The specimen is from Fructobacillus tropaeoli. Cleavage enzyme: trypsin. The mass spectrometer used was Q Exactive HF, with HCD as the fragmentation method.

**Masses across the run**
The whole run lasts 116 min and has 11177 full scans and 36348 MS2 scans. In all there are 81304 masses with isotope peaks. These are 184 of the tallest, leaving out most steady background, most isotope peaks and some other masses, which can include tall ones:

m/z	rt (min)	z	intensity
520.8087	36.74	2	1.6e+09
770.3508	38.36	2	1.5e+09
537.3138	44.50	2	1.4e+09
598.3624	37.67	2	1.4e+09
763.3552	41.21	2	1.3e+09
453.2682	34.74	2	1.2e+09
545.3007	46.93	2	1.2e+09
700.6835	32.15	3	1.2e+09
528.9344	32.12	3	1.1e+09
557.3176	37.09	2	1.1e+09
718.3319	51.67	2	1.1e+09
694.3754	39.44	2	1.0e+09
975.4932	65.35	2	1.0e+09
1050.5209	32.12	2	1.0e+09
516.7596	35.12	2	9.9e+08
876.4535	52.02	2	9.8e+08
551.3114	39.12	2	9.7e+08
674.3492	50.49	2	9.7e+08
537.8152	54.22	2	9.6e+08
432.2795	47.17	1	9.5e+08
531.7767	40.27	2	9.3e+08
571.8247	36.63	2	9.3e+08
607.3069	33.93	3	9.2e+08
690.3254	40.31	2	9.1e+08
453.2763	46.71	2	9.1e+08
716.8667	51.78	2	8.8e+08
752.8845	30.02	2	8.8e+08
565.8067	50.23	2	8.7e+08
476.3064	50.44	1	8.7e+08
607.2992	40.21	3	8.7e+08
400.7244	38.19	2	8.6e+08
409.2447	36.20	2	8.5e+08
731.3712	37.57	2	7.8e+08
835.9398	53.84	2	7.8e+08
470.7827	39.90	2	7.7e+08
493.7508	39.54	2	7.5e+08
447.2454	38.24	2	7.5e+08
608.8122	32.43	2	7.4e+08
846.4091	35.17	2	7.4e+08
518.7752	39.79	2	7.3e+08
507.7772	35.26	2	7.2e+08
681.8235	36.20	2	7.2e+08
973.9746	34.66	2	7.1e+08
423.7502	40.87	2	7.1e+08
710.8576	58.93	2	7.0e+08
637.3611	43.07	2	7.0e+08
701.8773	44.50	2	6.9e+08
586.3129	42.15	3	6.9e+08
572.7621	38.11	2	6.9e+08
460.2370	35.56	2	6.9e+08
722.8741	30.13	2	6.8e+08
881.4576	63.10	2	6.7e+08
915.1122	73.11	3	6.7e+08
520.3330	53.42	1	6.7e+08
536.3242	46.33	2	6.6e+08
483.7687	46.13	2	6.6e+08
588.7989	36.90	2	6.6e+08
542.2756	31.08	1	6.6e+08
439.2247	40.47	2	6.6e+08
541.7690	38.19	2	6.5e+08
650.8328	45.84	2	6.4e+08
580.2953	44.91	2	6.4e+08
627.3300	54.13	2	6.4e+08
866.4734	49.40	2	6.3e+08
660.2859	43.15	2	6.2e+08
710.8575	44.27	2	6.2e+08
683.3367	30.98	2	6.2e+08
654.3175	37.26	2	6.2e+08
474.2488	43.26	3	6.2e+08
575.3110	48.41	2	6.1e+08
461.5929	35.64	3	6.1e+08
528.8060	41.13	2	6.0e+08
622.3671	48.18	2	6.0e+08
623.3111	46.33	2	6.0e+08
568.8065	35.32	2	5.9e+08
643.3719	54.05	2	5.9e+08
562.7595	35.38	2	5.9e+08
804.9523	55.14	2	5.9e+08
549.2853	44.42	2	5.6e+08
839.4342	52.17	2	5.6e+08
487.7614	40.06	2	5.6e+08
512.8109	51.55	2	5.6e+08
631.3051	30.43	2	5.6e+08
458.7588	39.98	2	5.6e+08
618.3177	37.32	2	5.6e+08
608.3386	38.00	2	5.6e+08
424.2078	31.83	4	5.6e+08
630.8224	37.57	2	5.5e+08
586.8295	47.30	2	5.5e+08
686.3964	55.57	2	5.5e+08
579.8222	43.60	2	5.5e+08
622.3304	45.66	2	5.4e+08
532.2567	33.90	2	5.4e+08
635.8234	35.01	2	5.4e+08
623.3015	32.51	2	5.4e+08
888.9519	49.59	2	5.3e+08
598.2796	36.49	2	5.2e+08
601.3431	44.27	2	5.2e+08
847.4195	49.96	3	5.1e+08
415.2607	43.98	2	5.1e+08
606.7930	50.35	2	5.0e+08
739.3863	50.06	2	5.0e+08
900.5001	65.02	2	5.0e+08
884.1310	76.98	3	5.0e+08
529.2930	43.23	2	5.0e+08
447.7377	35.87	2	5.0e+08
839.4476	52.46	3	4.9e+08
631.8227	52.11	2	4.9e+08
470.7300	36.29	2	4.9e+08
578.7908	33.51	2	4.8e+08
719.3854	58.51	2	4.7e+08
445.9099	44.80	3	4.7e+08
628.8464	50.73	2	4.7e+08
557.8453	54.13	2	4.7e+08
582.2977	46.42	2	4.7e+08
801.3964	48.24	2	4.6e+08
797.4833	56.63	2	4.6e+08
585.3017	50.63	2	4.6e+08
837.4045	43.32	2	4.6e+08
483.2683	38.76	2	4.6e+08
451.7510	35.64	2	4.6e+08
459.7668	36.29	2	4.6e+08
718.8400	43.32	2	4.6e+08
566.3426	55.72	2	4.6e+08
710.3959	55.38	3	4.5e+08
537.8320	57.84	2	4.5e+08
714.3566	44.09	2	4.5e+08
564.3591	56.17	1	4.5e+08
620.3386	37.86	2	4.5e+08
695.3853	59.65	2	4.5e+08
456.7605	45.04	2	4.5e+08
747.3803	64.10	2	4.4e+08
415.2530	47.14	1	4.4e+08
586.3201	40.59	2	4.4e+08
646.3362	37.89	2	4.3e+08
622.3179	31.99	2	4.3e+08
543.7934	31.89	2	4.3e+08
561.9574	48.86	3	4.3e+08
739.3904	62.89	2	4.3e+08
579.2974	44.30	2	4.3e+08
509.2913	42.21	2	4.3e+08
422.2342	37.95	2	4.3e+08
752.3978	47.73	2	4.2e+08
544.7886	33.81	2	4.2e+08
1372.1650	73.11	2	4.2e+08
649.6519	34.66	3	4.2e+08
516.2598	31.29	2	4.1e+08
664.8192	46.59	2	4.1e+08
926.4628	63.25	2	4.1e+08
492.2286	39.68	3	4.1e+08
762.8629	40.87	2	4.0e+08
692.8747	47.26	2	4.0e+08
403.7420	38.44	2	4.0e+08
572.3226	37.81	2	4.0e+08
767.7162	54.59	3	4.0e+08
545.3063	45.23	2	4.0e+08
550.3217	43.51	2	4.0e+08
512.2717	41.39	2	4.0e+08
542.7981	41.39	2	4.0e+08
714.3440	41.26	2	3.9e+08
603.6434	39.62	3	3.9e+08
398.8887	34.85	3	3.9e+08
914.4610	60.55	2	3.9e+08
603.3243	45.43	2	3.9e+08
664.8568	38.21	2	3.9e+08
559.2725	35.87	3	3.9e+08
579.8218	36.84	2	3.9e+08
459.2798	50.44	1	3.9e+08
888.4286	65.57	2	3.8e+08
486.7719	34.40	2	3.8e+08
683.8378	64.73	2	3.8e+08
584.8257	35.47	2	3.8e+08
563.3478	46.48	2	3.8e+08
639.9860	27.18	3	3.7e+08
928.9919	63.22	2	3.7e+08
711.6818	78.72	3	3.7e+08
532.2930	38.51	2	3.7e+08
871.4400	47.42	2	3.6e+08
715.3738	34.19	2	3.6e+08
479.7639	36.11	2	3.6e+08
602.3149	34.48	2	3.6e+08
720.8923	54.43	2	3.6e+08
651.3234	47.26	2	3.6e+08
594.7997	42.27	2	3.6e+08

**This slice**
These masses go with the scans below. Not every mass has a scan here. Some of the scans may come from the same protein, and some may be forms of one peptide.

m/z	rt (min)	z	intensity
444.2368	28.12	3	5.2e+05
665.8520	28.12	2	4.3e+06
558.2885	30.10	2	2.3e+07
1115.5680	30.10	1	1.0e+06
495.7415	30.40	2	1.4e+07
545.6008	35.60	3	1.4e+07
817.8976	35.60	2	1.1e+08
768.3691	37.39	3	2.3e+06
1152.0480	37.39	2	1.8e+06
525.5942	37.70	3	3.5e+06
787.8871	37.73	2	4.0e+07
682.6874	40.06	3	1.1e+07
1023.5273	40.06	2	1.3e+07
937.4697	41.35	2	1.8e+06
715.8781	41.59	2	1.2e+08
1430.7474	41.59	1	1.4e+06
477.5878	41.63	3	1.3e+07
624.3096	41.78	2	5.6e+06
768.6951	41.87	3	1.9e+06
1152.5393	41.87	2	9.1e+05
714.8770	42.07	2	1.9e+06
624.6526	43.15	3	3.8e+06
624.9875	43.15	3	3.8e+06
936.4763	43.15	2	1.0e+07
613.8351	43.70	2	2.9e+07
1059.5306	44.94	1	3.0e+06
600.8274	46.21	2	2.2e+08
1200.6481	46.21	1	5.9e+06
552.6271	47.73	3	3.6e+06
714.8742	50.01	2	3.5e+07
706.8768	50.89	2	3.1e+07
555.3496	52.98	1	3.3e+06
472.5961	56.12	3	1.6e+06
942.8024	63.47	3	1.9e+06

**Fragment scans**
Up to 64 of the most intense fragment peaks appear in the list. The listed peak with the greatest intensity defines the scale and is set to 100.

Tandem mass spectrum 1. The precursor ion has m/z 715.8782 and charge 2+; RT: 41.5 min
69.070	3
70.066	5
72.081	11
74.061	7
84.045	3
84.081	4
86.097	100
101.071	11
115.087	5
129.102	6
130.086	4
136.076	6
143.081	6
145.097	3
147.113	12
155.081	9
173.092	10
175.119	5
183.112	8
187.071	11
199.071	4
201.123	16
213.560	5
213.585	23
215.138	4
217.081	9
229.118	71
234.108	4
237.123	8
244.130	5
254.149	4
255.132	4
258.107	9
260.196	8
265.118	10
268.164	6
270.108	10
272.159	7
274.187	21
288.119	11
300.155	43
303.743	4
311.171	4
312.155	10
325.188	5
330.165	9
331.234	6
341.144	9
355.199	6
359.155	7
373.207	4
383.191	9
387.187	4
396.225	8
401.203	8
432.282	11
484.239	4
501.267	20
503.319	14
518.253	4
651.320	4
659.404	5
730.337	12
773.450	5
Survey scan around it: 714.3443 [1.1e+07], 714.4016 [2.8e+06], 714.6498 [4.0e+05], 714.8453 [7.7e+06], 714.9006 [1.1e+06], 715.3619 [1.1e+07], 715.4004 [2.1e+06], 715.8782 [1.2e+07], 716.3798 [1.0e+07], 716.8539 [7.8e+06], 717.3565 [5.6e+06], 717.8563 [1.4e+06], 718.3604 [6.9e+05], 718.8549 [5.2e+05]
Annotation: V immonium 72.081, T immonium 74.061, K-NH3 immonium 84.081, L/I immonium 86.097, int. AA-CO 115.087, y1-H2O 129.102, y1-NH3 130.086, int. AA 143.081, int. AT-CO 145.097, y1 147.113, int. AT-H2O 155.081, int. AT 173.092, int. DA 187.071, int. TD-H2O 199.071, a2 201.123, int. TD 217.081, b2 229.118, int. AAT 244.130, int. DAA 258.107, y2 260.196, int. ATD-H2O 270.108, a3 272.159, int. ATD 288.119, b3 300.155, y3 331.234, int. DAAT 359.155, y4 432.282, y5 503.319, y7 659.404, y8 773.450
Rank 1: IDAATDANGVATALK [very high, 98%]
Protein: Exopolysaccharide export protein/domain GumC/Wzc1 (GumC) (R53137_KAKDMLNK_00104, A0ABN9YNG7)

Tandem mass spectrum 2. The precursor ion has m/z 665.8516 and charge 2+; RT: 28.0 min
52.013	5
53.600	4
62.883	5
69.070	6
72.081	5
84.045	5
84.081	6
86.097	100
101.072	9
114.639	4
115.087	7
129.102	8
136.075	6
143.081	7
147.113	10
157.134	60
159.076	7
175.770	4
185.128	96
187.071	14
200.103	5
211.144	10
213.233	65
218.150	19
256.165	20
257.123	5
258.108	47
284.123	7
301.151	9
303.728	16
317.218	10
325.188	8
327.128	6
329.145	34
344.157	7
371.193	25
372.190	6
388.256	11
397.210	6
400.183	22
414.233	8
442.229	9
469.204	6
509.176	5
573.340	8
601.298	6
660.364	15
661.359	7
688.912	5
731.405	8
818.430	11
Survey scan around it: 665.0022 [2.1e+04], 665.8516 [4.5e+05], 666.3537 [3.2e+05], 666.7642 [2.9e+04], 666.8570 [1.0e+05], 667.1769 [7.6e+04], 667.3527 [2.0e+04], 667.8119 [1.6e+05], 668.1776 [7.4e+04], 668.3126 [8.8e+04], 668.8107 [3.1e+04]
Annotation: V immonium 72.081, Q-NH3 immonium 84.045, K-NH3 immonium 84.081, L/I immonium 86.097, Q immonium 101.072, int. AA-CO 115.087, y1-H2O 129.102, int. AA 143.081, y1 147.113, a2 157.134, int. AS 159.076, b2 185.128, int. AD 187.071, int. QA 200.103, y2 218.150, b3 256.165, int. GQA 257.123, int. AAD 258.108, int. AASA 301.151, y3 317.218, int. AADA 329.145, int. ASGQ 344.157, b4 371.193, y4 388.256, a5 414.233, b5 442.229, y6 573.340, y7 660.364, y8 731.405, y9 818.430
Rank 1: IAADAASASGQAVAK [very high, 99%]
Protein: Exopolysaccharide export protein/domain GumC/Wzc1 (GumC) (R53137_KAKDMLNK_00104, A0ABN9YNG7)

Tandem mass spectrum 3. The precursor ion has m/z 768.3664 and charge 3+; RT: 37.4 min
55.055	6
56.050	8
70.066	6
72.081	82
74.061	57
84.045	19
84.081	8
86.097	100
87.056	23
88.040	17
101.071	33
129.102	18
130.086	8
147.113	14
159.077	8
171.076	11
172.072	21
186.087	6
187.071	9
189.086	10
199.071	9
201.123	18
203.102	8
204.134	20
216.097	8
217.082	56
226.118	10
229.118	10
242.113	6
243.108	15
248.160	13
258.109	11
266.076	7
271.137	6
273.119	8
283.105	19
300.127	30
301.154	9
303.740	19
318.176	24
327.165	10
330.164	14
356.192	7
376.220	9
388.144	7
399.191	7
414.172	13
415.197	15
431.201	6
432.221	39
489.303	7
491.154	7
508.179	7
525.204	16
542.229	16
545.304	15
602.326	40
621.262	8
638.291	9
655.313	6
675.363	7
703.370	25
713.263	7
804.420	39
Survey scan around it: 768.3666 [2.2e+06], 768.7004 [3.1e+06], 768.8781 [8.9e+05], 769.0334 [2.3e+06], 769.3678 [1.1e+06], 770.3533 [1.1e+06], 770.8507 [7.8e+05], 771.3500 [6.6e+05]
Annotation: V immonium 72.081, y1^2+ 74.061, Q-NH3 immonium 84.045, K-NH3 immonium 84.081, L/I immonium 86.097, a1 87.056, D immonium 88.040, Q immonium 101.071, y1-H2O 129.102, y1-NH3 130.086, y1 147.113, int. TG 159.077, b2 172.072, int. GQ 186.087, int. DA 187.071, int. VT 201.123, int. TT 203.102, y2 204.134, int. TN 216.097, int. ID 229.118, int. QN 243.108, int. DAA 258.109, int. NGV 271.137, int. TNG 273.119, b3-NH3 283.105, b3 300.127, y3-NH3 301.154, y3 318.176, int. NQI 356.192, int. DTNG 388.144, b4 414.172, y4-NH3 415.197, y4 432.221, b5-NH3 525.204, b5 542.229, y5 545.304, y6 602.326, b6-NH3 638.291, b6 655.313, y7 703.370, y8 804.420
Rank 1: NGQNQIDAATDTNGVTTGLNNGK [very high, 99%]
Protein: Exopolysaccharide export protein/domain GumC/Wzc1 (GumC) (R53137_KAKDMLNK_00104, A0ABN9YNG7)
Probably co-isolated: TDLSNATSAADLQTK/2 at m/z 768.38, with b2 217.082, y2 248.160, b3 330.164, y3 376.220, y4 489.303, y6 675.363

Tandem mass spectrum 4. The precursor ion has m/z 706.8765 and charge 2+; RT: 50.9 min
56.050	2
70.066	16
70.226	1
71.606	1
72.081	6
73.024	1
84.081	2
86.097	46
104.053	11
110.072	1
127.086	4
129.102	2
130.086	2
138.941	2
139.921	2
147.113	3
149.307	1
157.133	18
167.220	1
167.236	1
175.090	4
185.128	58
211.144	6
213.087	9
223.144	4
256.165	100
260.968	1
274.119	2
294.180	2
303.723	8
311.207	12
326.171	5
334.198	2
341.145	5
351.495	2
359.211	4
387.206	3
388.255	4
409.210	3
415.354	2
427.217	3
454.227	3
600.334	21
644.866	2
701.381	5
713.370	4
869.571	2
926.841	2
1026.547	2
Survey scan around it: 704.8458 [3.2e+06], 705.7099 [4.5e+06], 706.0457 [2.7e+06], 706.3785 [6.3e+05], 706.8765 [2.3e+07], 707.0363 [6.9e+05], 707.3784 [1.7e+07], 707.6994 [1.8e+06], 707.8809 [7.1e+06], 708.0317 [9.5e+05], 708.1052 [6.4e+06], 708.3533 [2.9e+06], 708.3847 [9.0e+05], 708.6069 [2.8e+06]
Annotation: P immonium 70.066, K-NH3 immonium 84.081, L/I immonium 86.097, M immonium 104.053, y1-H2O 129.102, y1-NH3 130.086, y1 147.113, a2 157.133, b2 185.128, int. PD 213.087, b3 256.165, int. AAM 274.119, int. PDL 326.171, int. PDQ 341.145, a4 359.211, b4 387.206, y3 388.255, int. PDLT 427.217, int. PDQI 454.227, y5 600.334, y6 701.381, y9 1026.547
Rank 1: IAAMPDLTPDQIK [very high, 99%]
Protein: Exopolysaccharide export protein/domain GumC/Wzc1 (GumC) (R53137_KAKDMLNK_00104, A0ABN9YNG7)

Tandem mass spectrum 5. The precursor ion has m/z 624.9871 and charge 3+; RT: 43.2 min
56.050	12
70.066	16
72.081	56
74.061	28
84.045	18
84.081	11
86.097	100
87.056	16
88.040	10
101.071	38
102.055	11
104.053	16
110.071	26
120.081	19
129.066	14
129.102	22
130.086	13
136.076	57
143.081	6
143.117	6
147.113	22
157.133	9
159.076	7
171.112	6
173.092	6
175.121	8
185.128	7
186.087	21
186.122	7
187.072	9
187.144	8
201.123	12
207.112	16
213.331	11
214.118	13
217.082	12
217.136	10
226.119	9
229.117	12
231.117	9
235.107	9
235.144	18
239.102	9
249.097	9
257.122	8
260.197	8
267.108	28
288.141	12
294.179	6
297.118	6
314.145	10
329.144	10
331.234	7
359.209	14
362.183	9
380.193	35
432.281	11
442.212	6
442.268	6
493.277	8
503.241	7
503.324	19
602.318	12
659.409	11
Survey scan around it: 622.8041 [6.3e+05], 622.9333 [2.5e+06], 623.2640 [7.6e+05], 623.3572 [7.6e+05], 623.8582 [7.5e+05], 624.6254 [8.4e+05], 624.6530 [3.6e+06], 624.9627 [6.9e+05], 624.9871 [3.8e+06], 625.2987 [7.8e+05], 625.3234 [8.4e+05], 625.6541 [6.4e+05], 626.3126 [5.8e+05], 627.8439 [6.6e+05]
Annotation: V immonium 72.081, y1^2+ 74.061, Q-NH3 immonium 84.045, K-NH3 immonium 84.081, L/I immonium 86.097, N immonium 87.056, D immonium 88.040, a2 101.071, b2 129.066, y1-H2O 129.102, y1-NH3 130.086, y1 147.113, b3 257.122, y2 260.197, b4-NH3 297.118, b4 314.145, y3 331.234, y4 432.281, y5 503.324, y7 659.409
Rank 1: AGQGQIDAATDANGVATALK with an M+1 precursor [high, 95%]
Protein: Exopolysaccharide export protein/domain GumC/Wzc1 (GumC) (R53137_KAKDMLNK_00104, A0ABN9YNG7)

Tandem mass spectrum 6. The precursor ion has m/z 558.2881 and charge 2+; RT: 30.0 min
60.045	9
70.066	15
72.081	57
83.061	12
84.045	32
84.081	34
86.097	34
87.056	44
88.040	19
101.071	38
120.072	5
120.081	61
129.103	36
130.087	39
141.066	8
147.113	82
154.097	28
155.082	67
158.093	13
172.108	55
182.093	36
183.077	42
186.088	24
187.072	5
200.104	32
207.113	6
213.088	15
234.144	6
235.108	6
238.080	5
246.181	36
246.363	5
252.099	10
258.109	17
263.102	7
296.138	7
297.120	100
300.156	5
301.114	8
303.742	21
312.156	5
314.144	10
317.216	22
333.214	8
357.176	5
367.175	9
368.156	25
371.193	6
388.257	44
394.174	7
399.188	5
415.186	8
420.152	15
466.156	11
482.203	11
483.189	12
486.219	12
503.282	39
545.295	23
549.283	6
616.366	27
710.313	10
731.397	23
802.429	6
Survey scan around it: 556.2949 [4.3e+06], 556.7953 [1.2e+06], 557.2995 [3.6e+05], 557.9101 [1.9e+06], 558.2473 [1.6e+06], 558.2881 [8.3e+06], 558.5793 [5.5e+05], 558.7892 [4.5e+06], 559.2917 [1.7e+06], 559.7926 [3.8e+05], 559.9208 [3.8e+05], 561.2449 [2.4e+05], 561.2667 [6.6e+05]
Annotation: V immonium 72.081, Q-NH3 immonium 84.045, K-NH3 immonium 84.081, L/I immonium 86.097, N immonium 87.056, D immonium 88.040, a1 101.071, y1-H2O 129.103, y1-NH3 130.087, y1 147.113, int. AN-CO 158.093, a2 172.108, b2-H2O 182.093, b2-NH3 183.077, int. AN 186.088, int. AD 187.072, b2 200.104, y2 246.181, int. DAA 258.109, b3-H2O 296.138, b3-NH3 297.120, int. ADI 300.156, int. NAD 301.114, b3 314.144, y3 317.216, int. DAAV 357.176, b4-H2O 367.175, b4-NH3 368.156, int. IDAA 371.193, y4 388.257, b5-H2O 482.203, b5-NH3 483.189, y5 503.282, precursor-H2O^2+ 549.283, y6 616.366, b7-H2O 710.313, y7 731.397, y8 802.429
Rank 1: QANADIDAAVK [very high, 99%]
Protein: Exopolysaccharide export protein/domain GumC/Wzc1 (GumC) (R53137_KAKDMLNK_00104, A0ABN9YNG7)

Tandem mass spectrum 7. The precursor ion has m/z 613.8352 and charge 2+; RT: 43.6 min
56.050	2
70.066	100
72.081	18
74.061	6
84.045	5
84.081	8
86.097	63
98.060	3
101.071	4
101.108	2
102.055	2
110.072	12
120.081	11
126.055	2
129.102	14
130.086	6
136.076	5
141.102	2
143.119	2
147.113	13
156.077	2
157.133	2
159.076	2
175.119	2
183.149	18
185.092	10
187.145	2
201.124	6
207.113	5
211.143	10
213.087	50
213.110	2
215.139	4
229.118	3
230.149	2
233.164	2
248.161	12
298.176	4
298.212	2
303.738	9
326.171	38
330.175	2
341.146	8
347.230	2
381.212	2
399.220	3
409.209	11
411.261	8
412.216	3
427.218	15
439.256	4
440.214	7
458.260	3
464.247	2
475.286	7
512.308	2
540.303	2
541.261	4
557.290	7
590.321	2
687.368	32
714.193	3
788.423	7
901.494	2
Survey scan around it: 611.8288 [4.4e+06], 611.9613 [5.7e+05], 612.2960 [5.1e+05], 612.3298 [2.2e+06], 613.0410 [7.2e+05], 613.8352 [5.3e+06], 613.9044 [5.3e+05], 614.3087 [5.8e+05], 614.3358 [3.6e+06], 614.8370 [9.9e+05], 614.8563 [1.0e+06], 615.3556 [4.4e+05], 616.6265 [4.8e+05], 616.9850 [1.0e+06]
Annotation: P immonium 70.066, V immonium 72.081, T immonium 74.061, Q-NH3 immonium 84.045, K-NH3 immonium 84.081, L/I immonium 86.097, Q immonium 101.071, K immonium 101.108, y1-H2O 129.102, y1-NH3 130.086, y1 147.113, a2 183.149, int. PD-CO 185.092, int. LT-CO 187.145, int. VT 201.124, b2 211.143, int. PD 213.087, int. LT 215.139, int. DL 229.118, y2-H2O 230.149, y2 248.161, a3 298.176, b3 326.171, int. PDQ 341.146, y3 347.230, a4 411.261, int. PDLT 427.218, b4 439.256, int. PDQV 440.214, y4-NH3 458.260, y4 475.286, a5 512.308, b5 540.303, int. PDQVT 541.261, y10^2+ 557.290, y5 590.321, y6 687.368, y7 788.423, y8 901.494
Rank 1: LPDLTPDQVTK [very high, 99%]
Protein: Exopolysaccharide export protein/domain GumC/Wzc1 (GumC) (R53137_KAKDMLNK_00104, A0ABN9YNG7)

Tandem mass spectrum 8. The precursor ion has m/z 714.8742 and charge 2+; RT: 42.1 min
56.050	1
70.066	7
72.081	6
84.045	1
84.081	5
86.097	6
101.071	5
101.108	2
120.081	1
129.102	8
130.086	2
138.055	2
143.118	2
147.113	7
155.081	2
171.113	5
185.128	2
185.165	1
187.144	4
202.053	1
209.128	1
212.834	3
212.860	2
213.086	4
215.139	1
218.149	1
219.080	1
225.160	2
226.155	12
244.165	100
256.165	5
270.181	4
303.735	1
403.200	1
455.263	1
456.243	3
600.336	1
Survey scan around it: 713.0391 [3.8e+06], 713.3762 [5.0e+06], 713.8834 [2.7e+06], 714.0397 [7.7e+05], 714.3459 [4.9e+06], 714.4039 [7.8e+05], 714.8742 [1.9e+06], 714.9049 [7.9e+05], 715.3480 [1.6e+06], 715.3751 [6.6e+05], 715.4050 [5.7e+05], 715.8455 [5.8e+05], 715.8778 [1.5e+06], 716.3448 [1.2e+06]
Relative to scan 4, this peptide measures about 16.00 Da heavier. Recurring here: scan 4's b2, b3, y1 and y5. Moved by the same mass: that scan's b4 to 403.200.
Annotation: P immonium 70.066, Q-NH3 immonium 84.045, K-NH3 immonium 84.081, L/I immonium 86.097, Q immonium 101.071, K immonium 101.108, y1-H2O 129.102, y1-NH3 130.086, y1 147.113, b2 185.128, b3 256.165, b4 403.200, y8-H2O^2+ 456.243, y5 600.336
Rank 1: IAAM(ox)PDLTPDQIK [high, 90%]
Protein: Exopolysaccharide export protein/domain GumC/Wzc1 (GumC) (R53137_KAKDMLNK_00104, A0ABN9YNG7)

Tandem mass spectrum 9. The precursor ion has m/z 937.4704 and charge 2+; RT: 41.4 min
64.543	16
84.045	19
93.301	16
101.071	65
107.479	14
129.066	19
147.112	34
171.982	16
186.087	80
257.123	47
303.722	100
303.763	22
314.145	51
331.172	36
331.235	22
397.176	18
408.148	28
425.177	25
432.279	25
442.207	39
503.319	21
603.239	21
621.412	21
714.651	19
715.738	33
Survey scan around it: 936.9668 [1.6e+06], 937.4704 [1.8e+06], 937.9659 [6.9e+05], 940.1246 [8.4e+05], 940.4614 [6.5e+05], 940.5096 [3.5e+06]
Annotation: Q-NH3 immonium 84.045, a2 101.071, b2 129.066, y1 147.112, int. GQ 186.087, b3 257.123, b4 314.145, y3 331.235, b5-NH3 425.177, y4 432.279, b5 442.207, y5 503.319
Rank 1: AGQGQIDAATDAN(deam)GVATALK with an M+1 precursor [high, 85%]
Protein: Exopolysaccharide export protein/domain GumC/Wzc1 (GumC) (R53137_KAKDMLNK_00104, A0ABN9YNG7)

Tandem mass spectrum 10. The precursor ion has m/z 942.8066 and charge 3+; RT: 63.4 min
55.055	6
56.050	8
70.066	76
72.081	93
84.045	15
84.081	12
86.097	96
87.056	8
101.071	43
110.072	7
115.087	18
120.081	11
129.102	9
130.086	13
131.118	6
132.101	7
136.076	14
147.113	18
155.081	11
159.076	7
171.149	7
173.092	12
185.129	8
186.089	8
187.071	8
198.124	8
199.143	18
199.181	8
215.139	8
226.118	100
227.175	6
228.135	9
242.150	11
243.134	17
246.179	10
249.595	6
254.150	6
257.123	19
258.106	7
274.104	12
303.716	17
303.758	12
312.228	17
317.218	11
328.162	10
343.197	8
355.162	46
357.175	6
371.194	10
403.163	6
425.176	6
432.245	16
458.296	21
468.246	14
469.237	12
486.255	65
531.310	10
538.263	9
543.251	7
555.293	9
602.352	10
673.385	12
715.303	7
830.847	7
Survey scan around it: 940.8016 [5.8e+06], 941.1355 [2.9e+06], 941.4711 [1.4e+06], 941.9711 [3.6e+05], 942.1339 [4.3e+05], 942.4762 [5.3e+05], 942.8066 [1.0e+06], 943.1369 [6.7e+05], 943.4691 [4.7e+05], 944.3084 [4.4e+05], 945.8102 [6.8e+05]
Annotation: V immonium 72.081, E-H2O immonium 84.045, K-NH3 immonium 84.081, L/I immonium 86.097, N immonium 87.056, a2 101.071, y1-H2O 129.102, y1-NH3 130.086, y1 147.113, int. GVA 228.135, int. AAV 242.150, y2 246.179, b3 257.123, int. DAA 258.106, y3 317.218, int. VATA 343.197, int. QID 357.175, int. IDAA 371.194, b5-NH3 425.176, y4 432.245, y5 531.310, b6-NH3 538.263, b6 555.293, y6 602.352, y7 673.385
Rank 1: AGQGQIDAATDANGVATALKNGEAAVDAVK [high, 90%]
Protein: Exopolysaccharide export protein/domain GumC/Wzc1 (GumC) (R53137_KAKDMLNK_00104, A0ABN9YNG7)

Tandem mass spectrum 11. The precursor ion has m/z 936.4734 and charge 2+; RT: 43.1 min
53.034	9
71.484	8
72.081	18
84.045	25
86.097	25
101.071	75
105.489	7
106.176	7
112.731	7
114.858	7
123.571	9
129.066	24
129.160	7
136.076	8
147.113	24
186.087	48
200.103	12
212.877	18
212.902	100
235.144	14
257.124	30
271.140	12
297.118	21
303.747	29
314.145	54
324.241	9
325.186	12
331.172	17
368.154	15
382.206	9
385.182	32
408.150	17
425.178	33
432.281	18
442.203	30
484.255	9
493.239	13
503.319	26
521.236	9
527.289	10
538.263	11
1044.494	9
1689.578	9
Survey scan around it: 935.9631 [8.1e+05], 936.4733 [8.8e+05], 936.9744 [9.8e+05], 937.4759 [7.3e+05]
Relative to scan 1, this peptide measures about 441.19 Da heavier. Recurring here: that scan's y1, y4 and y5.
Annotation: V immonium 72.081, Q-NH3 immonium 84.045, L/I immonium 86.097, a2 101.071, b2 129.066, y1 147.113, int. GQ 186.087, b3 257.124, int. NGV 271.140, b4-NH3 297.118, b4 314.145, b5-NH3 425.178, y4 432.281, b5 442.203, y5 503.319, b6-NH3 538.263
Rank 1: AGQGQIDAATDANGVATALK [high, 90%]
Protein: Exopolysaccharide export protein/domain GumC/Wzc1 (GumC) (R53137_KAKDMLNK_00104, A0ABN9YNG7)

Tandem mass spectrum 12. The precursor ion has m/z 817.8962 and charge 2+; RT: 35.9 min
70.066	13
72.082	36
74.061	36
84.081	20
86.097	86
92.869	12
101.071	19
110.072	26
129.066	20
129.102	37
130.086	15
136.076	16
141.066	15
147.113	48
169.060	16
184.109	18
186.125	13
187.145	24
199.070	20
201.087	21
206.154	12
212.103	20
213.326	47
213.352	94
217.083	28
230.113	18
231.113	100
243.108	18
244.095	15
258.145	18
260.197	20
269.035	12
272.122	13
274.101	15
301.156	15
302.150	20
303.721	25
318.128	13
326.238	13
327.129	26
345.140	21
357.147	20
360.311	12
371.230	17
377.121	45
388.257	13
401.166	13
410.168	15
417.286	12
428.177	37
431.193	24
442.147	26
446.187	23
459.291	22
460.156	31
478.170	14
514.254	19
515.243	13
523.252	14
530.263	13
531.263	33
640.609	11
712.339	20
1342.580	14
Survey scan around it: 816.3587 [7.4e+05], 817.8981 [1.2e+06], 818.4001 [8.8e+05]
Annotation: T immonium 74.061, K-NH3 immonium 84.081, L/I immonium 86.097, a2 101.071, b2 129.066, y1-H2O 129.102, y1-NH3 130.086, y1 147.113, b3-H2O 212.103, b3 230.113, y2 260.197, int. GTD 274.101, int. TDT 318.128, b4-H2O 327.129, b4 345.140, y3-NH3 371.230, y3 388.257, b5-H2O 428.177, b5 446.187, y4 459.291
Rank 1: AGTDTLDTDTANAQLK [very high, 99%]
Protein: Exopolysaccharide export protein/domain GumC/Wzc1 (GumC) (R53137_KAKDMLNK_00104, A0ABN9YNG7)

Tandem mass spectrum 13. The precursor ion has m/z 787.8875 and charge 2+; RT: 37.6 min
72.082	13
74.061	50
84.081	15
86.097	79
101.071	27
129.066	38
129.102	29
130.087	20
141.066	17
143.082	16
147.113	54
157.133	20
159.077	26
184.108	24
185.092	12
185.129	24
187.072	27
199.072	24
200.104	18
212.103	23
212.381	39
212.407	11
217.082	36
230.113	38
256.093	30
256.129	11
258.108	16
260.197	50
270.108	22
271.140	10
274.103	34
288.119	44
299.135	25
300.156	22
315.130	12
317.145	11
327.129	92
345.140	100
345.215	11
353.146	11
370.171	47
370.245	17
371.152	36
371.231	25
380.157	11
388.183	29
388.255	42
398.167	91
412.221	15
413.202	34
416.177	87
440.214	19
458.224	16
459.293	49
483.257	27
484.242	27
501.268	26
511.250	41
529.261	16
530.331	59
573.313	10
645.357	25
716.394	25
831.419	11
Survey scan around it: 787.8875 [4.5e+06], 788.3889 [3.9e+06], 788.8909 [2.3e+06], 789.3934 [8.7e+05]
Annotation: T immonium 74.061, K-NH3 immonium 84.081, L/I immonium 86.097, a2 101.071, b2 129.066, y1-H2O 129.102, y1-NH3 130.087, int. GT-H2O 141.066, int. AA 143.082, y1 147.113, int. AL-CO 157.133, int. GT 159.077, int. AL 185.129, int. DA 187.072, int. TD-H2O 199.072, int. AQ 200.104, b3-H2O 212.103, int. TD 217.082, b3 230.113, int. GTD-H2O 256.093, int. ADA 258.108, y2 260.197, int. TDA-H2O 270.108, int. AAQ 271.140, int. GTD 274.103, int. TDA 288.119, int. DAL 300.156, a4 317.145, b4-H2O 327.129, b4 345.140, y3-H2O 370.245, y3-NH3 371.231, a5 388.183, y3 388.255, b5-H2O 398.167, b5 416.177, y9-NH3^2+ 458.224, y4 459.293, a6 501.268, b6-H2O 511.250, b6 529.261, y5 530.331, y6 645.357, y7 716.394, y8 831.419
Rank 1: AGTDALNTDADAAQLK [very high, 99%]
Protein: Exopolysaccharide export protein/domain GumC/Wzc1 (GumC) (R53137_KAKDMLNK_00104, A0ABN9YNG7)

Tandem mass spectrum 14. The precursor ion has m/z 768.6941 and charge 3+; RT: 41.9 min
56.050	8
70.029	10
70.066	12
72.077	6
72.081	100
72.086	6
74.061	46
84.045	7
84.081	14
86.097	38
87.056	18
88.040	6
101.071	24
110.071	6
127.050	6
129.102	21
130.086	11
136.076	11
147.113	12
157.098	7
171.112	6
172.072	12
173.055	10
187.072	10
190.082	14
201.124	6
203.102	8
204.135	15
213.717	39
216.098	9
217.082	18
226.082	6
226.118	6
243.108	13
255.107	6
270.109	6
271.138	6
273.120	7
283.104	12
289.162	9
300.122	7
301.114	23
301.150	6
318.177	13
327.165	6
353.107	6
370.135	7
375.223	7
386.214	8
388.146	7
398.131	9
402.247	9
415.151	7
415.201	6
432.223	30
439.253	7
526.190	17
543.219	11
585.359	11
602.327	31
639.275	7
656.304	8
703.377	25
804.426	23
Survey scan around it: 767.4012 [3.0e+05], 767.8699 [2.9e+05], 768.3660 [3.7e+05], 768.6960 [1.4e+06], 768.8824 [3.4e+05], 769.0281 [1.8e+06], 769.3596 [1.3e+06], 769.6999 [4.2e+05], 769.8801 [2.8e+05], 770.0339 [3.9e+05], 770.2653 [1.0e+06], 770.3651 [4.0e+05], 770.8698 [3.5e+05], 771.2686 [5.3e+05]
Compared with scan 3, this peptide measures about 0.98 Da heavier. Shared peaks include that scan's y1, y1^2+, y2, y3, y4, y6, y7 and y8. Moved by the same mass: that scan's b2 to 173.055, b3 to 301.114, b4 to 415.151, b5 to 543.219, b6 to 656.304.
Annotation: V immonium 72.081, y1^2+ 74.061, Q-NH3 immonium 84.045, K-NH3 immonium 84.081, L/I immonium 86.097, N immonium 87.056, a1 88.040, Q immonium 101.071, y1-H2O 129.102, y1-NH3 130.086, y1 147.113, int. GV 157.098, int. GL 171.112, int. NG 172.072, b2 173.055, int. DA 187.072, int. VT 201.124, int. TT 203.102, y2 204.135, int. TN 216.098, int. TD 217.082, int. QN 243.108, a3 273.120, b3-H2O 283.104, b3 301.114, y3-NH3 301.150, y3 318.177, int. DTNG 388.146, b4-NH3 398.131, b4 415.151, y4-NH3 415.201, y4 432.223, b5-NH3 526.190, b5 543.219, y6 602.327, b6-NH3 639.275, b6 656.304, y7 703.377, y8 804.426
Rank 1: N(deam)GQNQIDAATDTNGVTTGLNNGK [high, 95%]
Protein: Exopolysaccharide export protein/domain GumC/Wzc1 (GumC) (R53137_KAKDMLNK_00104, A0ABN9YNG7)

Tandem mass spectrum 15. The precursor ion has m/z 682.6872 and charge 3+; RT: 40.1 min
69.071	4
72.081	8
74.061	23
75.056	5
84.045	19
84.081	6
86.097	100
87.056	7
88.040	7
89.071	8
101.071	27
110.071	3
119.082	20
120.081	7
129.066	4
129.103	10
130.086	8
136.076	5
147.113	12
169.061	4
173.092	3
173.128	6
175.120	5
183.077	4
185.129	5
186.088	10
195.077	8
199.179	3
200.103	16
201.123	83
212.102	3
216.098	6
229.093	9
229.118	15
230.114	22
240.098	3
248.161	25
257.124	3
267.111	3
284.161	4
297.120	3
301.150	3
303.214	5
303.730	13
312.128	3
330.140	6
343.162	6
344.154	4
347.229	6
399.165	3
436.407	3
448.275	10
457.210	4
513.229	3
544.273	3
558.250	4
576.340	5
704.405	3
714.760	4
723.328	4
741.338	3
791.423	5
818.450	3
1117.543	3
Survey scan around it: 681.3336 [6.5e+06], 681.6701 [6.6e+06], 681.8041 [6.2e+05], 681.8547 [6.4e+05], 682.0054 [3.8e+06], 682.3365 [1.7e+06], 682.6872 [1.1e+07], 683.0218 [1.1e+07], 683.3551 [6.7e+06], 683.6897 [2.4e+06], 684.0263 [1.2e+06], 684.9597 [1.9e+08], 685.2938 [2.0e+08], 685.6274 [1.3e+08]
Annotation: V immonium 72.081, y1^2+ 74.061, Q-NH3 immonium 84.045, K-NH3 immonium 84.081, L/I immonium 86.097, N immonium 87.056, a1 88.040, Q immonium 101.071, y1-H2O 129.103, y1-NH3 130.086, y1 147.113, int. IA 185.129, int. QG 186.088, int. AQ 200.103, a2 201.123, int. QT-H2O 212.102, int. NT 216.098, int. NN 229.093, b2 229.118, int. QT 230.114, y2 248.161, int. QQ 257.124, int. NNT-H2O 312.128, int. NNT 330.140, b3 343.162, int. QSQ 344.154, y3 347.229, y4 448.275, b4 457.210, y10-NH3^2+ 544.273, b5 558.250, y5 576.340, y6 704.405, b7-NH3 741.338, y7 791.423
Rank 1: DINNTSLIAQGQSQQTVTK [very high, 99%]
Protein: Exopolysaccharide export protein/domain GumC/Wzc1 (GumC) (R53137_KAKDMLNK_00104, A0ABN9YNG7)

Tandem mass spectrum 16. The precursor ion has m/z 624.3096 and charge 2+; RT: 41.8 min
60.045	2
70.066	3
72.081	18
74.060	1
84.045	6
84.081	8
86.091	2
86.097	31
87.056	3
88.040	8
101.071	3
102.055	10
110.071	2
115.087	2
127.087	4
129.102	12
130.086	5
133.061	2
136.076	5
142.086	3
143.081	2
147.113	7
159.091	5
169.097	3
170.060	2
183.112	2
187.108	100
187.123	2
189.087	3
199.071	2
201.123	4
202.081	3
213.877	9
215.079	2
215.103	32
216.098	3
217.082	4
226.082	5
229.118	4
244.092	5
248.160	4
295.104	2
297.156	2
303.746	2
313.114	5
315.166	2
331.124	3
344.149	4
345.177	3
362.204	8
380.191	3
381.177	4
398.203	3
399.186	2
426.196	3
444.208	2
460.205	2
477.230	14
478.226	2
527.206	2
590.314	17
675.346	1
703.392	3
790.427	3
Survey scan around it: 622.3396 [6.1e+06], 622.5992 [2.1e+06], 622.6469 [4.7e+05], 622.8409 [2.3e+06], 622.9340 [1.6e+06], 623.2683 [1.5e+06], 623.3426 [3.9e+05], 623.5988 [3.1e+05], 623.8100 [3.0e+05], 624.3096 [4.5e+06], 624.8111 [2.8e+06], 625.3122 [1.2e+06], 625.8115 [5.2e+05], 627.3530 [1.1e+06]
Annotation: S immonium 60.045, V immonium 72.081, T immonium 74.060, E-H2O immonium 84.045, K-NH3 immonium 84.081, L/I immonium 86.097, N immonium 87.056, a1 88.040, E immonium 102.055, y1-H2O 129.102, y1-NH3 130.086, y1 147.113, int. SI-H2O 183.112, a2 187.108, int. SI 201.123, int. NS 202.081, b2 215.103, int. NT 216.098, int. EN-H2O 226.082, int. VE 229.118, int. EN 244.092, y2 248.160, int. NSI-H2O 297.156, int. ENS-H2O 313.114, int. NSI 315.166, int. ENS 331.124, b3 344.149, y3-NH3 345.177, y3 362.204, int. ENSI 444.208, y4-NH3 460.205, y4 477.230, b5-H2O 527.206, y5 590.314, y6 703.392, y7 790.427
Rank 1: DVENSILDNTK [very high, 99%]
Protein: Exopolysaccharide export protein/domain GumC/Wzc1 (GumC) (R53137_KAKDMLNK_00104, A0ABN9YNG7)

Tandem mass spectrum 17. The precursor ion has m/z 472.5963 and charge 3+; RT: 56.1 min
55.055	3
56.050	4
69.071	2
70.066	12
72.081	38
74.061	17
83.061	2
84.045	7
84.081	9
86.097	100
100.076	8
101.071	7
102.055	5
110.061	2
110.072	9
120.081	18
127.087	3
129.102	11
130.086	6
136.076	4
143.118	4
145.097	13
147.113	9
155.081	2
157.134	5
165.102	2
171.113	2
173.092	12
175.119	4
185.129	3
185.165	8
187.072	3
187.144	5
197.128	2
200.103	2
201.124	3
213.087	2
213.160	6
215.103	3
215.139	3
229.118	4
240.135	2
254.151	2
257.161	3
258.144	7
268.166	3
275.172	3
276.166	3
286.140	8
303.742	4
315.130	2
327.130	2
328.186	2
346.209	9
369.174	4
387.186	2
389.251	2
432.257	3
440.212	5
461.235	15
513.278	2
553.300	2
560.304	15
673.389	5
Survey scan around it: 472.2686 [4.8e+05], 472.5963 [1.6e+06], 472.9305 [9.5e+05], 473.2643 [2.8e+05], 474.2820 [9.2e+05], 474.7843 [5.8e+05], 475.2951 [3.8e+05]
Annotation: V immonium 72.081, y1^2+ 74.061, Q-NH3 immonium 84.045, K-NH3 immonium 84.081, L/I immonium 86.097, Q immonium 101.071, y1-H2O 129.102, y1-NH3 130.086, int. GL-CO 143.118, a2 145.097, y1 147.113, b2-H2O 155.081, int. AL-CO 157.134, int. GL 171.113, b2 173.092, int. AL 185.129, int. LV-CO 185.165, int. DA 187.072, int. TI-CO 187.144, int. TI-H2O 197.128, int. AQ 200.103, int. ID-CO 201.124, int. LV 213.160, int. VD 215.103, int. TI 215.139, int. ID 229.118, y2-H2O 257.161, y2-NH3 258.144, b3-H2O 268.166, y2 275.172, int. IDG 286.140, int. DAQ 315.130, int. LVD 328.186, y3 346.209, int. TIDG 387.186, b5-H2O 440.212, y4 461.235, b6-H2O 553.300, y5 560.304, y6 673.389
Rank 1: ATIDGLTALVDAQK [very high, 99%]
Protein: Exopolysaccharide export protein/domain GumC/Wzc1 (GumC) (R53137_KAKDMLNK_00104, A0ABN9YNG7)

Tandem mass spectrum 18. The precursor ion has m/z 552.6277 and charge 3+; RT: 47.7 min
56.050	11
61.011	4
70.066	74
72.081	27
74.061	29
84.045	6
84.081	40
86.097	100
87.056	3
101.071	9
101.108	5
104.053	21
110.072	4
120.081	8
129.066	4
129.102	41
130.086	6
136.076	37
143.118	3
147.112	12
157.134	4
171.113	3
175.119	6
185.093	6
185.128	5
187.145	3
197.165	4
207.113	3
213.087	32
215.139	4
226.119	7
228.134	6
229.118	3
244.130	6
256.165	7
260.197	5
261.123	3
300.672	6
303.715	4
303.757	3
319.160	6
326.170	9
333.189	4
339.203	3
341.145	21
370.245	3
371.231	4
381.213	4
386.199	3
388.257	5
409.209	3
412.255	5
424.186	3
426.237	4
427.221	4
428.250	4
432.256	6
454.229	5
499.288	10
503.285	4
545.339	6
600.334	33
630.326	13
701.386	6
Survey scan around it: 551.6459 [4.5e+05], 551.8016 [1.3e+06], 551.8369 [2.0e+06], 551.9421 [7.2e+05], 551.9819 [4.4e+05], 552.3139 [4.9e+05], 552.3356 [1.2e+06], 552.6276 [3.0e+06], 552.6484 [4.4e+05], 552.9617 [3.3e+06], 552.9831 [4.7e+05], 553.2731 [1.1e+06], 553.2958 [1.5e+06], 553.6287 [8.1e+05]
Compared with scan 4, the neutral mass is about 243.12 Da heavier. Recurring here: that scan's y1, y3, y5 and y6. Moved by the same mass: that scan's b2 to 428.250 (b4 here), b3 to 499.288 (b5 here), b4 to 630.326 (b6 here).
Annotation: P immonium 70.066, y1^2+ 74.061, Q-NH3 immonium 84.045, K-NH3 immonium 84.081, L/I immonium 86.097, Q immonium 101.071, K immonium 101.108, M immonium 104.053, y1-H2O 129.102, y1-NH3 130.086, y1 147.112, int. IA-CO 157.134, int. PD-CO 185.093, int. IA 185.128, int. LT-CO 187.145, int. PD 213.087, int. LT 215.139, b2-H2O 226.119, int. DL 229.118, b2 244.130, int. IAA 256.165, y2 260.197, y5^2+ 300.672, int. PDL 326.170, b3-H2O 339.203, int. PDQ 341.145, y3-H2O 370.245, y3-NH3 371.231, y3 388.257, int. PDLT 427.221, b4 428.250, int. PDQI 454.229, b5 499.288, y4 503.285, y5 600.334, b6 630.326, y6 701.386
Rank 1: DKIAAMPDLTPDQIK [very high, 99%]
Protein: Exopolysaccharide export protein/domain GumC/Wzc1 (GumC) (R53137_KAKDMLNK_00104, A0ABN9YNG7)
Probably co-isolated: AGVIAINQSNAALVSAR/3 at m/z 552.31, with b2 129.066, y1 175.119, b3 228.134, y3 333.189, b5 412.255, y4 432.256, y5 545.339

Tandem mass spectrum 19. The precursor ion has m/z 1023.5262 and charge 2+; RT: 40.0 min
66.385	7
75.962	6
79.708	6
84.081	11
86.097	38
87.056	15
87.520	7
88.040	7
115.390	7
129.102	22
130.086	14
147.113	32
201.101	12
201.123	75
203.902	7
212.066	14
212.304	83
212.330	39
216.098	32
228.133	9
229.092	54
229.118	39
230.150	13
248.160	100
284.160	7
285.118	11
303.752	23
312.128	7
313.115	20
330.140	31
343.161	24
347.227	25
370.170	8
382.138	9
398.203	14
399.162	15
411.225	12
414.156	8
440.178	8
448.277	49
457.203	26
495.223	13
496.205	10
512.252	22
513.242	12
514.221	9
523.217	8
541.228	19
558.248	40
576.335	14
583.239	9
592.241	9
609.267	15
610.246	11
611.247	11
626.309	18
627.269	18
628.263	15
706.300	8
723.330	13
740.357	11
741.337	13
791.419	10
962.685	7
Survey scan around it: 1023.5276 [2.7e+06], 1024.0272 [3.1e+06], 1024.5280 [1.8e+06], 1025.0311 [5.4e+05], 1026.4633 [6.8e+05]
Same neutral mass as scan 15, at another charge and at about the same time. The peaks in common include that scan's b4, b5, y1, y2, y3, y4, y5 and y7.
Annotation: K-NH3 immonium 84.081, L/I immonium 86.097, N immonium 87.056, a1 88.040, y1-H2O 129.102, y1-NH3 130.086, y1 147.113, a2 201.123, int. NT 216.098, int. IN 228.133, int. NN 229.092, b2 229.118, y2-H2O 230.150, y2 248.160, int. NNT-H2O 312.128, int. NNT 330.140, b3 343.161, y3 347.227, b4-NH3 440.178, y4 448.277, b4 457.203, b5-NH3 541.228, b5 558.248, y5 576.335, b6-H2O 627.269, b7-H2O 740.357, b7-NH3 741.337, y7 791.419
Rank 1: DINNTSLIAQGQSQQTVTK [very high, 99%]
Protein: Exopolysaccharide export protein/domain GumC/Wzc1 (GumC) (R53137_KAKDMLNK_00104, A0ABN9YNG7)

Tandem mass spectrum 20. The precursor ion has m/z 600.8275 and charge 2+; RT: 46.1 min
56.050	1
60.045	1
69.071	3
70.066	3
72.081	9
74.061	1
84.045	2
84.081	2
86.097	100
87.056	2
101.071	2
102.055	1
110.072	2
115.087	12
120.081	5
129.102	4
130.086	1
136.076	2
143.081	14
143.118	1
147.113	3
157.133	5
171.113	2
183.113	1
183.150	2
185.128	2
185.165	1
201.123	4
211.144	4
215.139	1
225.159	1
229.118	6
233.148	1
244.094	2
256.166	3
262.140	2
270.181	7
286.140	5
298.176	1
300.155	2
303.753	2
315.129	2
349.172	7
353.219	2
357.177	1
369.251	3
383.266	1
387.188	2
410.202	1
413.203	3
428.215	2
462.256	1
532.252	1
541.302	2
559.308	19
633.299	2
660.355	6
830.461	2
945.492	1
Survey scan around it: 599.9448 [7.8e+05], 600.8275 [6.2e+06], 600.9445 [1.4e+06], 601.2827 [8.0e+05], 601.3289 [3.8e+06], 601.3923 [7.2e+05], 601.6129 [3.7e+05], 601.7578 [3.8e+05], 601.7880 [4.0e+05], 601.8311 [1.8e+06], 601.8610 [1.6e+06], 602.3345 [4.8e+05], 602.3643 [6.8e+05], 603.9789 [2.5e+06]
Annotation: S immonium 60.045, P immonium 70.066, T immonium 74.061, K-NH3 immonium 84.081, L/I immonium 86.097, a2 115.087, y1-H2O 129.102, y1-NH3 130.086, b2 143.081, int. GL-CO 143.118, y1 147.113, int. AI-CO 157.133, int. GL 171.113, int. LS-H2O 183.113, int. PL-CO 183.150, int. AI 185.128, int. LS 201.123, int. PL 211.144, int. LT 215.139, int. ID 229.118, b3 256.166, y2 262.140, int. IDG 286.140, int. PLS 298.176, int. AID 300.155, y3 349.172, int. AIDG 357.177, int. DGLT 387.188, b5-H2O 410.202, int. PLSD 413.203, b5 428.215, y4 462.256, b6 541.302, y5 559.308, y6 660.355, y8 830.461, y9 945.492
Rank 1: AAIDGLTPLSDK [very high, 99%]
Protein: Exopolysaccharide export protein/domain GumC/Wzc1 (GumC) (R53137_KAKDMLNK_00104, A0ABN9YNG7)

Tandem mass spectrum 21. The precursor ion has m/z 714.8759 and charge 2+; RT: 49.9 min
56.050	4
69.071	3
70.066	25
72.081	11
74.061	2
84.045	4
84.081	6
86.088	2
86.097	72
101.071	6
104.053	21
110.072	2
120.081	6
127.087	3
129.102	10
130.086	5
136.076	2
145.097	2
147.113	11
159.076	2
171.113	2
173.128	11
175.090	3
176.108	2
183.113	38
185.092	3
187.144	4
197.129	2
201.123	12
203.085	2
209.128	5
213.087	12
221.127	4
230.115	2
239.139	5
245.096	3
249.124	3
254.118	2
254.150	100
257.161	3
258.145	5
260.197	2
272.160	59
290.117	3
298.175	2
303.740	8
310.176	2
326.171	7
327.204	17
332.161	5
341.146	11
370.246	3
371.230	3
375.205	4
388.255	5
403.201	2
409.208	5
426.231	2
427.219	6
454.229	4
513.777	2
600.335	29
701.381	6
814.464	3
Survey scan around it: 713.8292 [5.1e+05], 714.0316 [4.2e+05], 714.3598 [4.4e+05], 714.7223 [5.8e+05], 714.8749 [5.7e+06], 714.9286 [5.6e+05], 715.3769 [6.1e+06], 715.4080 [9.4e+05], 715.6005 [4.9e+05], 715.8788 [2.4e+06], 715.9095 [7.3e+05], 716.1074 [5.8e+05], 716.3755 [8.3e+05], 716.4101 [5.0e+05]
Annotation: P immonium 70.066, T immonium 74.061, Q-NH3 immonium 84.045, K-NH3 immonium 84.081, L/I immonium 86.097, Q immonium 101.071, M immonium 104.053, y1-H2O 129.102, y1-NH3 130.086, y1 147.113, int. SA 159.076, a2 173.128, int. AM-CO 175.090, b2-H2O 183.113, int. PD-CO 185.092, b2 201.123, int. AM 203.085, int. PD 213.087, b3-H2O 254.150, y2 260.197, b3 272.160, int. SAM 290.117, int. PDL 326.171, int. PDQ 341.146, y3-H2O 370.246, y3-NH3 371.230, a4 375.205, y3 388.255, b4 403.201, int. PDLT 427.219, int. PDQI 454.229, y9^2+ 513.777, y5 600.335, y6 701.381, y7 814.464
Rank 1: ISAMPDLTPDQIK [very high, 99%]
Protein: Exopolysaccharide export protein/domain GumC/Wzc1 (GumC) (R53137_KAKDMLNK_00104, A0ABN9YNG7)

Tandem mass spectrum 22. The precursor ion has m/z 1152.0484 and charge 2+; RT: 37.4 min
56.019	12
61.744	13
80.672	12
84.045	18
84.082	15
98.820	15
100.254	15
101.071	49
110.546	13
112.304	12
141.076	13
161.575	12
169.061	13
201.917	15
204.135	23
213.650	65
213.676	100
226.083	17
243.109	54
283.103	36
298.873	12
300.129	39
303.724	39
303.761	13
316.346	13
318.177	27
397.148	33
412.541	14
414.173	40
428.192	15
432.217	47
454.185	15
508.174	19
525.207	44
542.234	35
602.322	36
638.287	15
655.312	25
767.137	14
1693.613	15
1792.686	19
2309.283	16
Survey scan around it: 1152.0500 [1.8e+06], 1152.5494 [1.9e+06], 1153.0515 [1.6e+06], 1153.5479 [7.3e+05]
The same neutral mass as scan 3, in a different charge state and at about the same time. Recurring here: scan 3's b3, b4, b5, b6, y2, y3, y4 and y6.
Annotation: Q-NH3 immonium 84.045, K-NH3 immonium 84.082, Q immonium 101.071, y2 204.135, b3-NH3 283.103, b3 300.129, y3 318.177, b4-NH3 397.148, b4 414.173, y4 432.217, b5-NH3 525.207, b5 542.234, y6 602.322, b6-NH3 638.287, b6 655.312
Rank 1: NGQNQIDAATDTNGVTTGLNNGK [high, 90%]
Protein: Exopolysaccharide export protein/domain GumC/Wzc1 (GumC) (R53137_KAKDMLNK_00104, A0ABN9YNG7)

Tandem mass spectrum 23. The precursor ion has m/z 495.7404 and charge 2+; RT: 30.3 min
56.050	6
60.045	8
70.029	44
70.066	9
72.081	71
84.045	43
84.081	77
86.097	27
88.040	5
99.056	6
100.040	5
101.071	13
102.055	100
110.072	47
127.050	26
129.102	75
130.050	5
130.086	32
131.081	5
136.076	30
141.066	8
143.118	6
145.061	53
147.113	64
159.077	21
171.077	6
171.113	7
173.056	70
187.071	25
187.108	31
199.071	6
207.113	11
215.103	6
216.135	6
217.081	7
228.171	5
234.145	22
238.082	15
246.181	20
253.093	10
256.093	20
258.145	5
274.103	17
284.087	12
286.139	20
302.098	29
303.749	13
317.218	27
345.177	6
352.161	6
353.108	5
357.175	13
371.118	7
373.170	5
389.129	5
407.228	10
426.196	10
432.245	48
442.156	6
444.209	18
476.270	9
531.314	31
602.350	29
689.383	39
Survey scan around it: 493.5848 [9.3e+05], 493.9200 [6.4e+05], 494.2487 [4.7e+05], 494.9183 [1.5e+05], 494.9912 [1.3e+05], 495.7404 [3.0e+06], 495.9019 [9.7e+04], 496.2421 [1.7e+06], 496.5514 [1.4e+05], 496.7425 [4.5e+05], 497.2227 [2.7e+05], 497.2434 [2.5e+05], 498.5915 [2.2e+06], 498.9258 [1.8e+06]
Annotation: S immonium 60.045, V immonium 72.081, E-H2O immonium 84.045, K-NH3 immonium 84.081, a1 88.040, E immonium 102.055, y1-H2O 129.102, y1-NH3 130.086, a2 145.061, y1 147.113, b2 173.056, y2-H2O 228.171, y2 246.181, int. SAV 258.145, a3 274.103, b3-H2O 284.087, int. AVD 286.139, b3 302.098, y3 317.218, int. AVDA 357.175, b4-H2O 371.118, int. SAVD 373.170, b4 389.129, y4 432.245, b5-H2O 442.156, y5 531.314, y6 602.350, y7 689.383
Rank 1: N(deam)GESAVDAVK [very high, 99%]
Protein: Exopolysaccharide export protein/domain GumC/Wzc1 (GumC) (R53137_KAKDMLNK_00104, A0ABN9YNG7)

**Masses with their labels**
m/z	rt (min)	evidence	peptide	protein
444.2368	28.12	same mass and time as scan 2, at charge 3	IAADAASASGQAVAK	Exopolysaccharide export protein/domain GumC/Wzc1 (GumC) (A0ABN9YNG7)
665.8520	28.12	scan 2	IAADAASASGQAVAK	Exopolysaccharide export protein/domain GumC/Wzc1 (GumC) (A0ABN9YNG7)
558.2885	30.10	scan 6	QANADIDAAVK	Exopolysaccharide export protein/domain GumC/Wzc1 (GumC) (A0ABN9YNG7)
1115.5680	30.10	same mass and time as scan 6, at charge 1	QANADIDAAVK	Exopolysaccharide export protein/domain GumC/Wzc1 (GumC) (A0ABN9YNG7)
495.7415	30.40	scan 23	N(deam)GESAVDAVK	Exopolysaccharide export protein/domain GumC/Wzc1 (GumC) (A0ABN9YNG7)
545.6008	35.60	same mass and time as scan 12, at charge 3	AGTDTLDTDTANAQLK	Exopolysaccharide export protein/domain GumC/Wzc1 (GumC) (A0ABN9YNG7)
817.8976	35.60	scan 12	AGTDTLDTDTANAQLK	Exopolysaccharide export protein/domain GumC/Wzc1 (GumC) (A0ABN9YNG7)
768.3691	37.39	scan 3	NGQNQIDAATDTNGVTTGLNNGK	Exopolysaccharide export protein/domain GumC/Wzc1 (GumC) (A0ABN9YNG7)
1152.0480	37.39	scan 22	NGQNQIDAATDTNGVTTGLNNGK	Exopolysaccharide export protein/domain GumC/Wzc1 (GumC) (A0ABN9YNG7)
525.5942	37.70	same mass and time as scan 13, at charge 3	AGTDALNTDADAAQLK	Exopolysaccharide export protein/domain GumC/Wzc1 (GumC) (A0ABN9YNG7)
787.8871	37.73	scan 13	AGTDALNTDADAAQLK	Exopolysaccharide export protein/domain GumC/Wzc1 (GumC) (A0ABN9YNG7)
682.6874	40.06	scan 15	DINNTSLIAQGQSQQTVTK	Exopolysaccharide export protein/domain GumC/Wzc1 (GumC) (A0ABN9YNG7)
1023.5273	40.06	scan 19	DINNTSLIAQGQSQQTVTK	Exopolysaccharide export protein/domain GumC/Wzc1 (GumC) (A0ABN9YNG7)
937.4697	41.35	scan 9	AGQGQIDAATDAN(deam)GVATALK with an M+1 precursor	Exopolysaccharide export protein/domain GumC/Wzc1 (GumC) (A0ABN9YNG7)
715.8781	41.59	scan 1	IDAATDANGVATALK	Exopolysaccharide export protein/domain GumC/Wzc1 (GumC) (A0ABN9YNG7)
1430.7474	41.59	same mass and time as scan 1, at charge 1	IDAATDANGVATALK	Exopolysaccharide export protein/domain GumC/Wzc1 (GumC) (A0ABN9YNG7)
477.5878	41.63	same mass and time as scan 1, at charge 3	IDAATDANGVATALK	Exopolysaccharide export protein/domain GumC/Wzc1 (GumC) (A0ABN9YNG7)
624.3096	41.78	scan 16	DVENSILDNTK	Exopolysaccharide export protein/domain GumC/Wzc1 (GumC) (A0ABN9YNG7)
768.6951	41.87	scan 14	N(deam)GQNQIDAATDTNGVTTGLNNGK	Exopolysaccharide export protein/domain GumC/Wzc1 (GumC) (A0ABN9YNG7)
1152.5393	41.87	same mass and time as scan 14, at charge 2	N(deam)GQNQIDAATDTNGVTTGLNNGK	Exopolysaccharide export protein/domain GumC/Wzc1 (GumC) (A0ABN9YNG7)
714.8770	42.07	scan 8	IAAM(ox)PDLTPDQIK	Exopolysaccharide export protein/domain GumC/Wzc1 (GumC) (A0ABN9YNG7)
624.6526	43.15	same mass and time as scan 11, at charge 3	AGQGQIDAATDANGVATALK	Exopolysaccharide export protein/domain GumC/Wzc1 (GumC) (A0ABN9YNG7)
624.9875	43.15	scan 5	AGQGQIDAATDANGVATALK with an M+1 precursor	Exopolysaccharide export protein/domain GumC/Wzc1 (GumC) (A0ABN9YNG7)
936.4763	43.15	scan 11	AGQGQIDAATDANGVATALK	Exopolysaccharide export protein/domain GumC/Wzc1 (GumC) (A0ABN9YNG7)
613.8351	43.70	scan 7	LPDLTPDQVTK	Exopolysaccharide export protein/domain GumC/Wzc1 (GumC) (A0ABN9YNG7)
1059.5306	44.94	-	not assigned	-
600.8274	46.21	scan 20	AAIDGLTPLSDK	Exopolysaccharide export protein/domain GumC/Wzc1 (GumC) (A0ABN9YNG7)
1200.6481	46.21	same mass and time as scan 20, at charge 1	AAIDGLTPLSDK	Exopolysaccharide export protein/domain GumC/Wzc1 (GumC) (A0ABN9YNG7)
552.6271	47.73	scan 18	DKIAAMPDLTPDQIK	Exopolysaccharide export protein/domain GumC/Wzc1 (GumC) (A0ABN9YNG7)
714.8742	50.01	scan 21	ISAMPDLTPDQIK	Exopolysaccharide export protein/domain GumC/Wzc1 (GumC) (A0ABN9YNG7)
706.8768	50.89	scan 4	IAAMPDLTPDQIK	Exopolysaccharide export protein/domain GumC/Wzc1 (GumC) (A0ABN9YNG7)
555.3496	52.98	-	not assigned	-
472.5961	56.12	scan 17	ATIDGLTALVDAQK	Exopolysaccharide export protein/domain GumC/Wzc1 (GumC) (A0ABN9YNG7)
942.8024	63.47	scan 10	AGQGQIDAATDANGVATALKNGEAAVDAVK	Exopolysaccharide export protein/domain GumC/Wzc1 (GumC) (A0ABN9YNG7)

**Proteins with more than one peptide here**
- Scans 1, 2, 3, 4, 5, 6, 7, 8, 9, 10, 11, 12, 13, 14, 15, 16, 17, 18, 19, 20, 21, 22 and 23: 17 peptides of Exopolysaccharide export protein/domain GumC/Wzc1 (GumC) (R53137_KAKDMLNK_00104, A0ABN9YNG7). These scans cover residues 3936-3954, 4050-4064, 4229-4239, 4300-4311, 4344-4359, 4380-4392, 4424-4433, 4732-4761, 4836-4851, 4875-4885, 4896-4918, 4924-4938, 4956-4969 and 5010-5020 of its 5165 residues.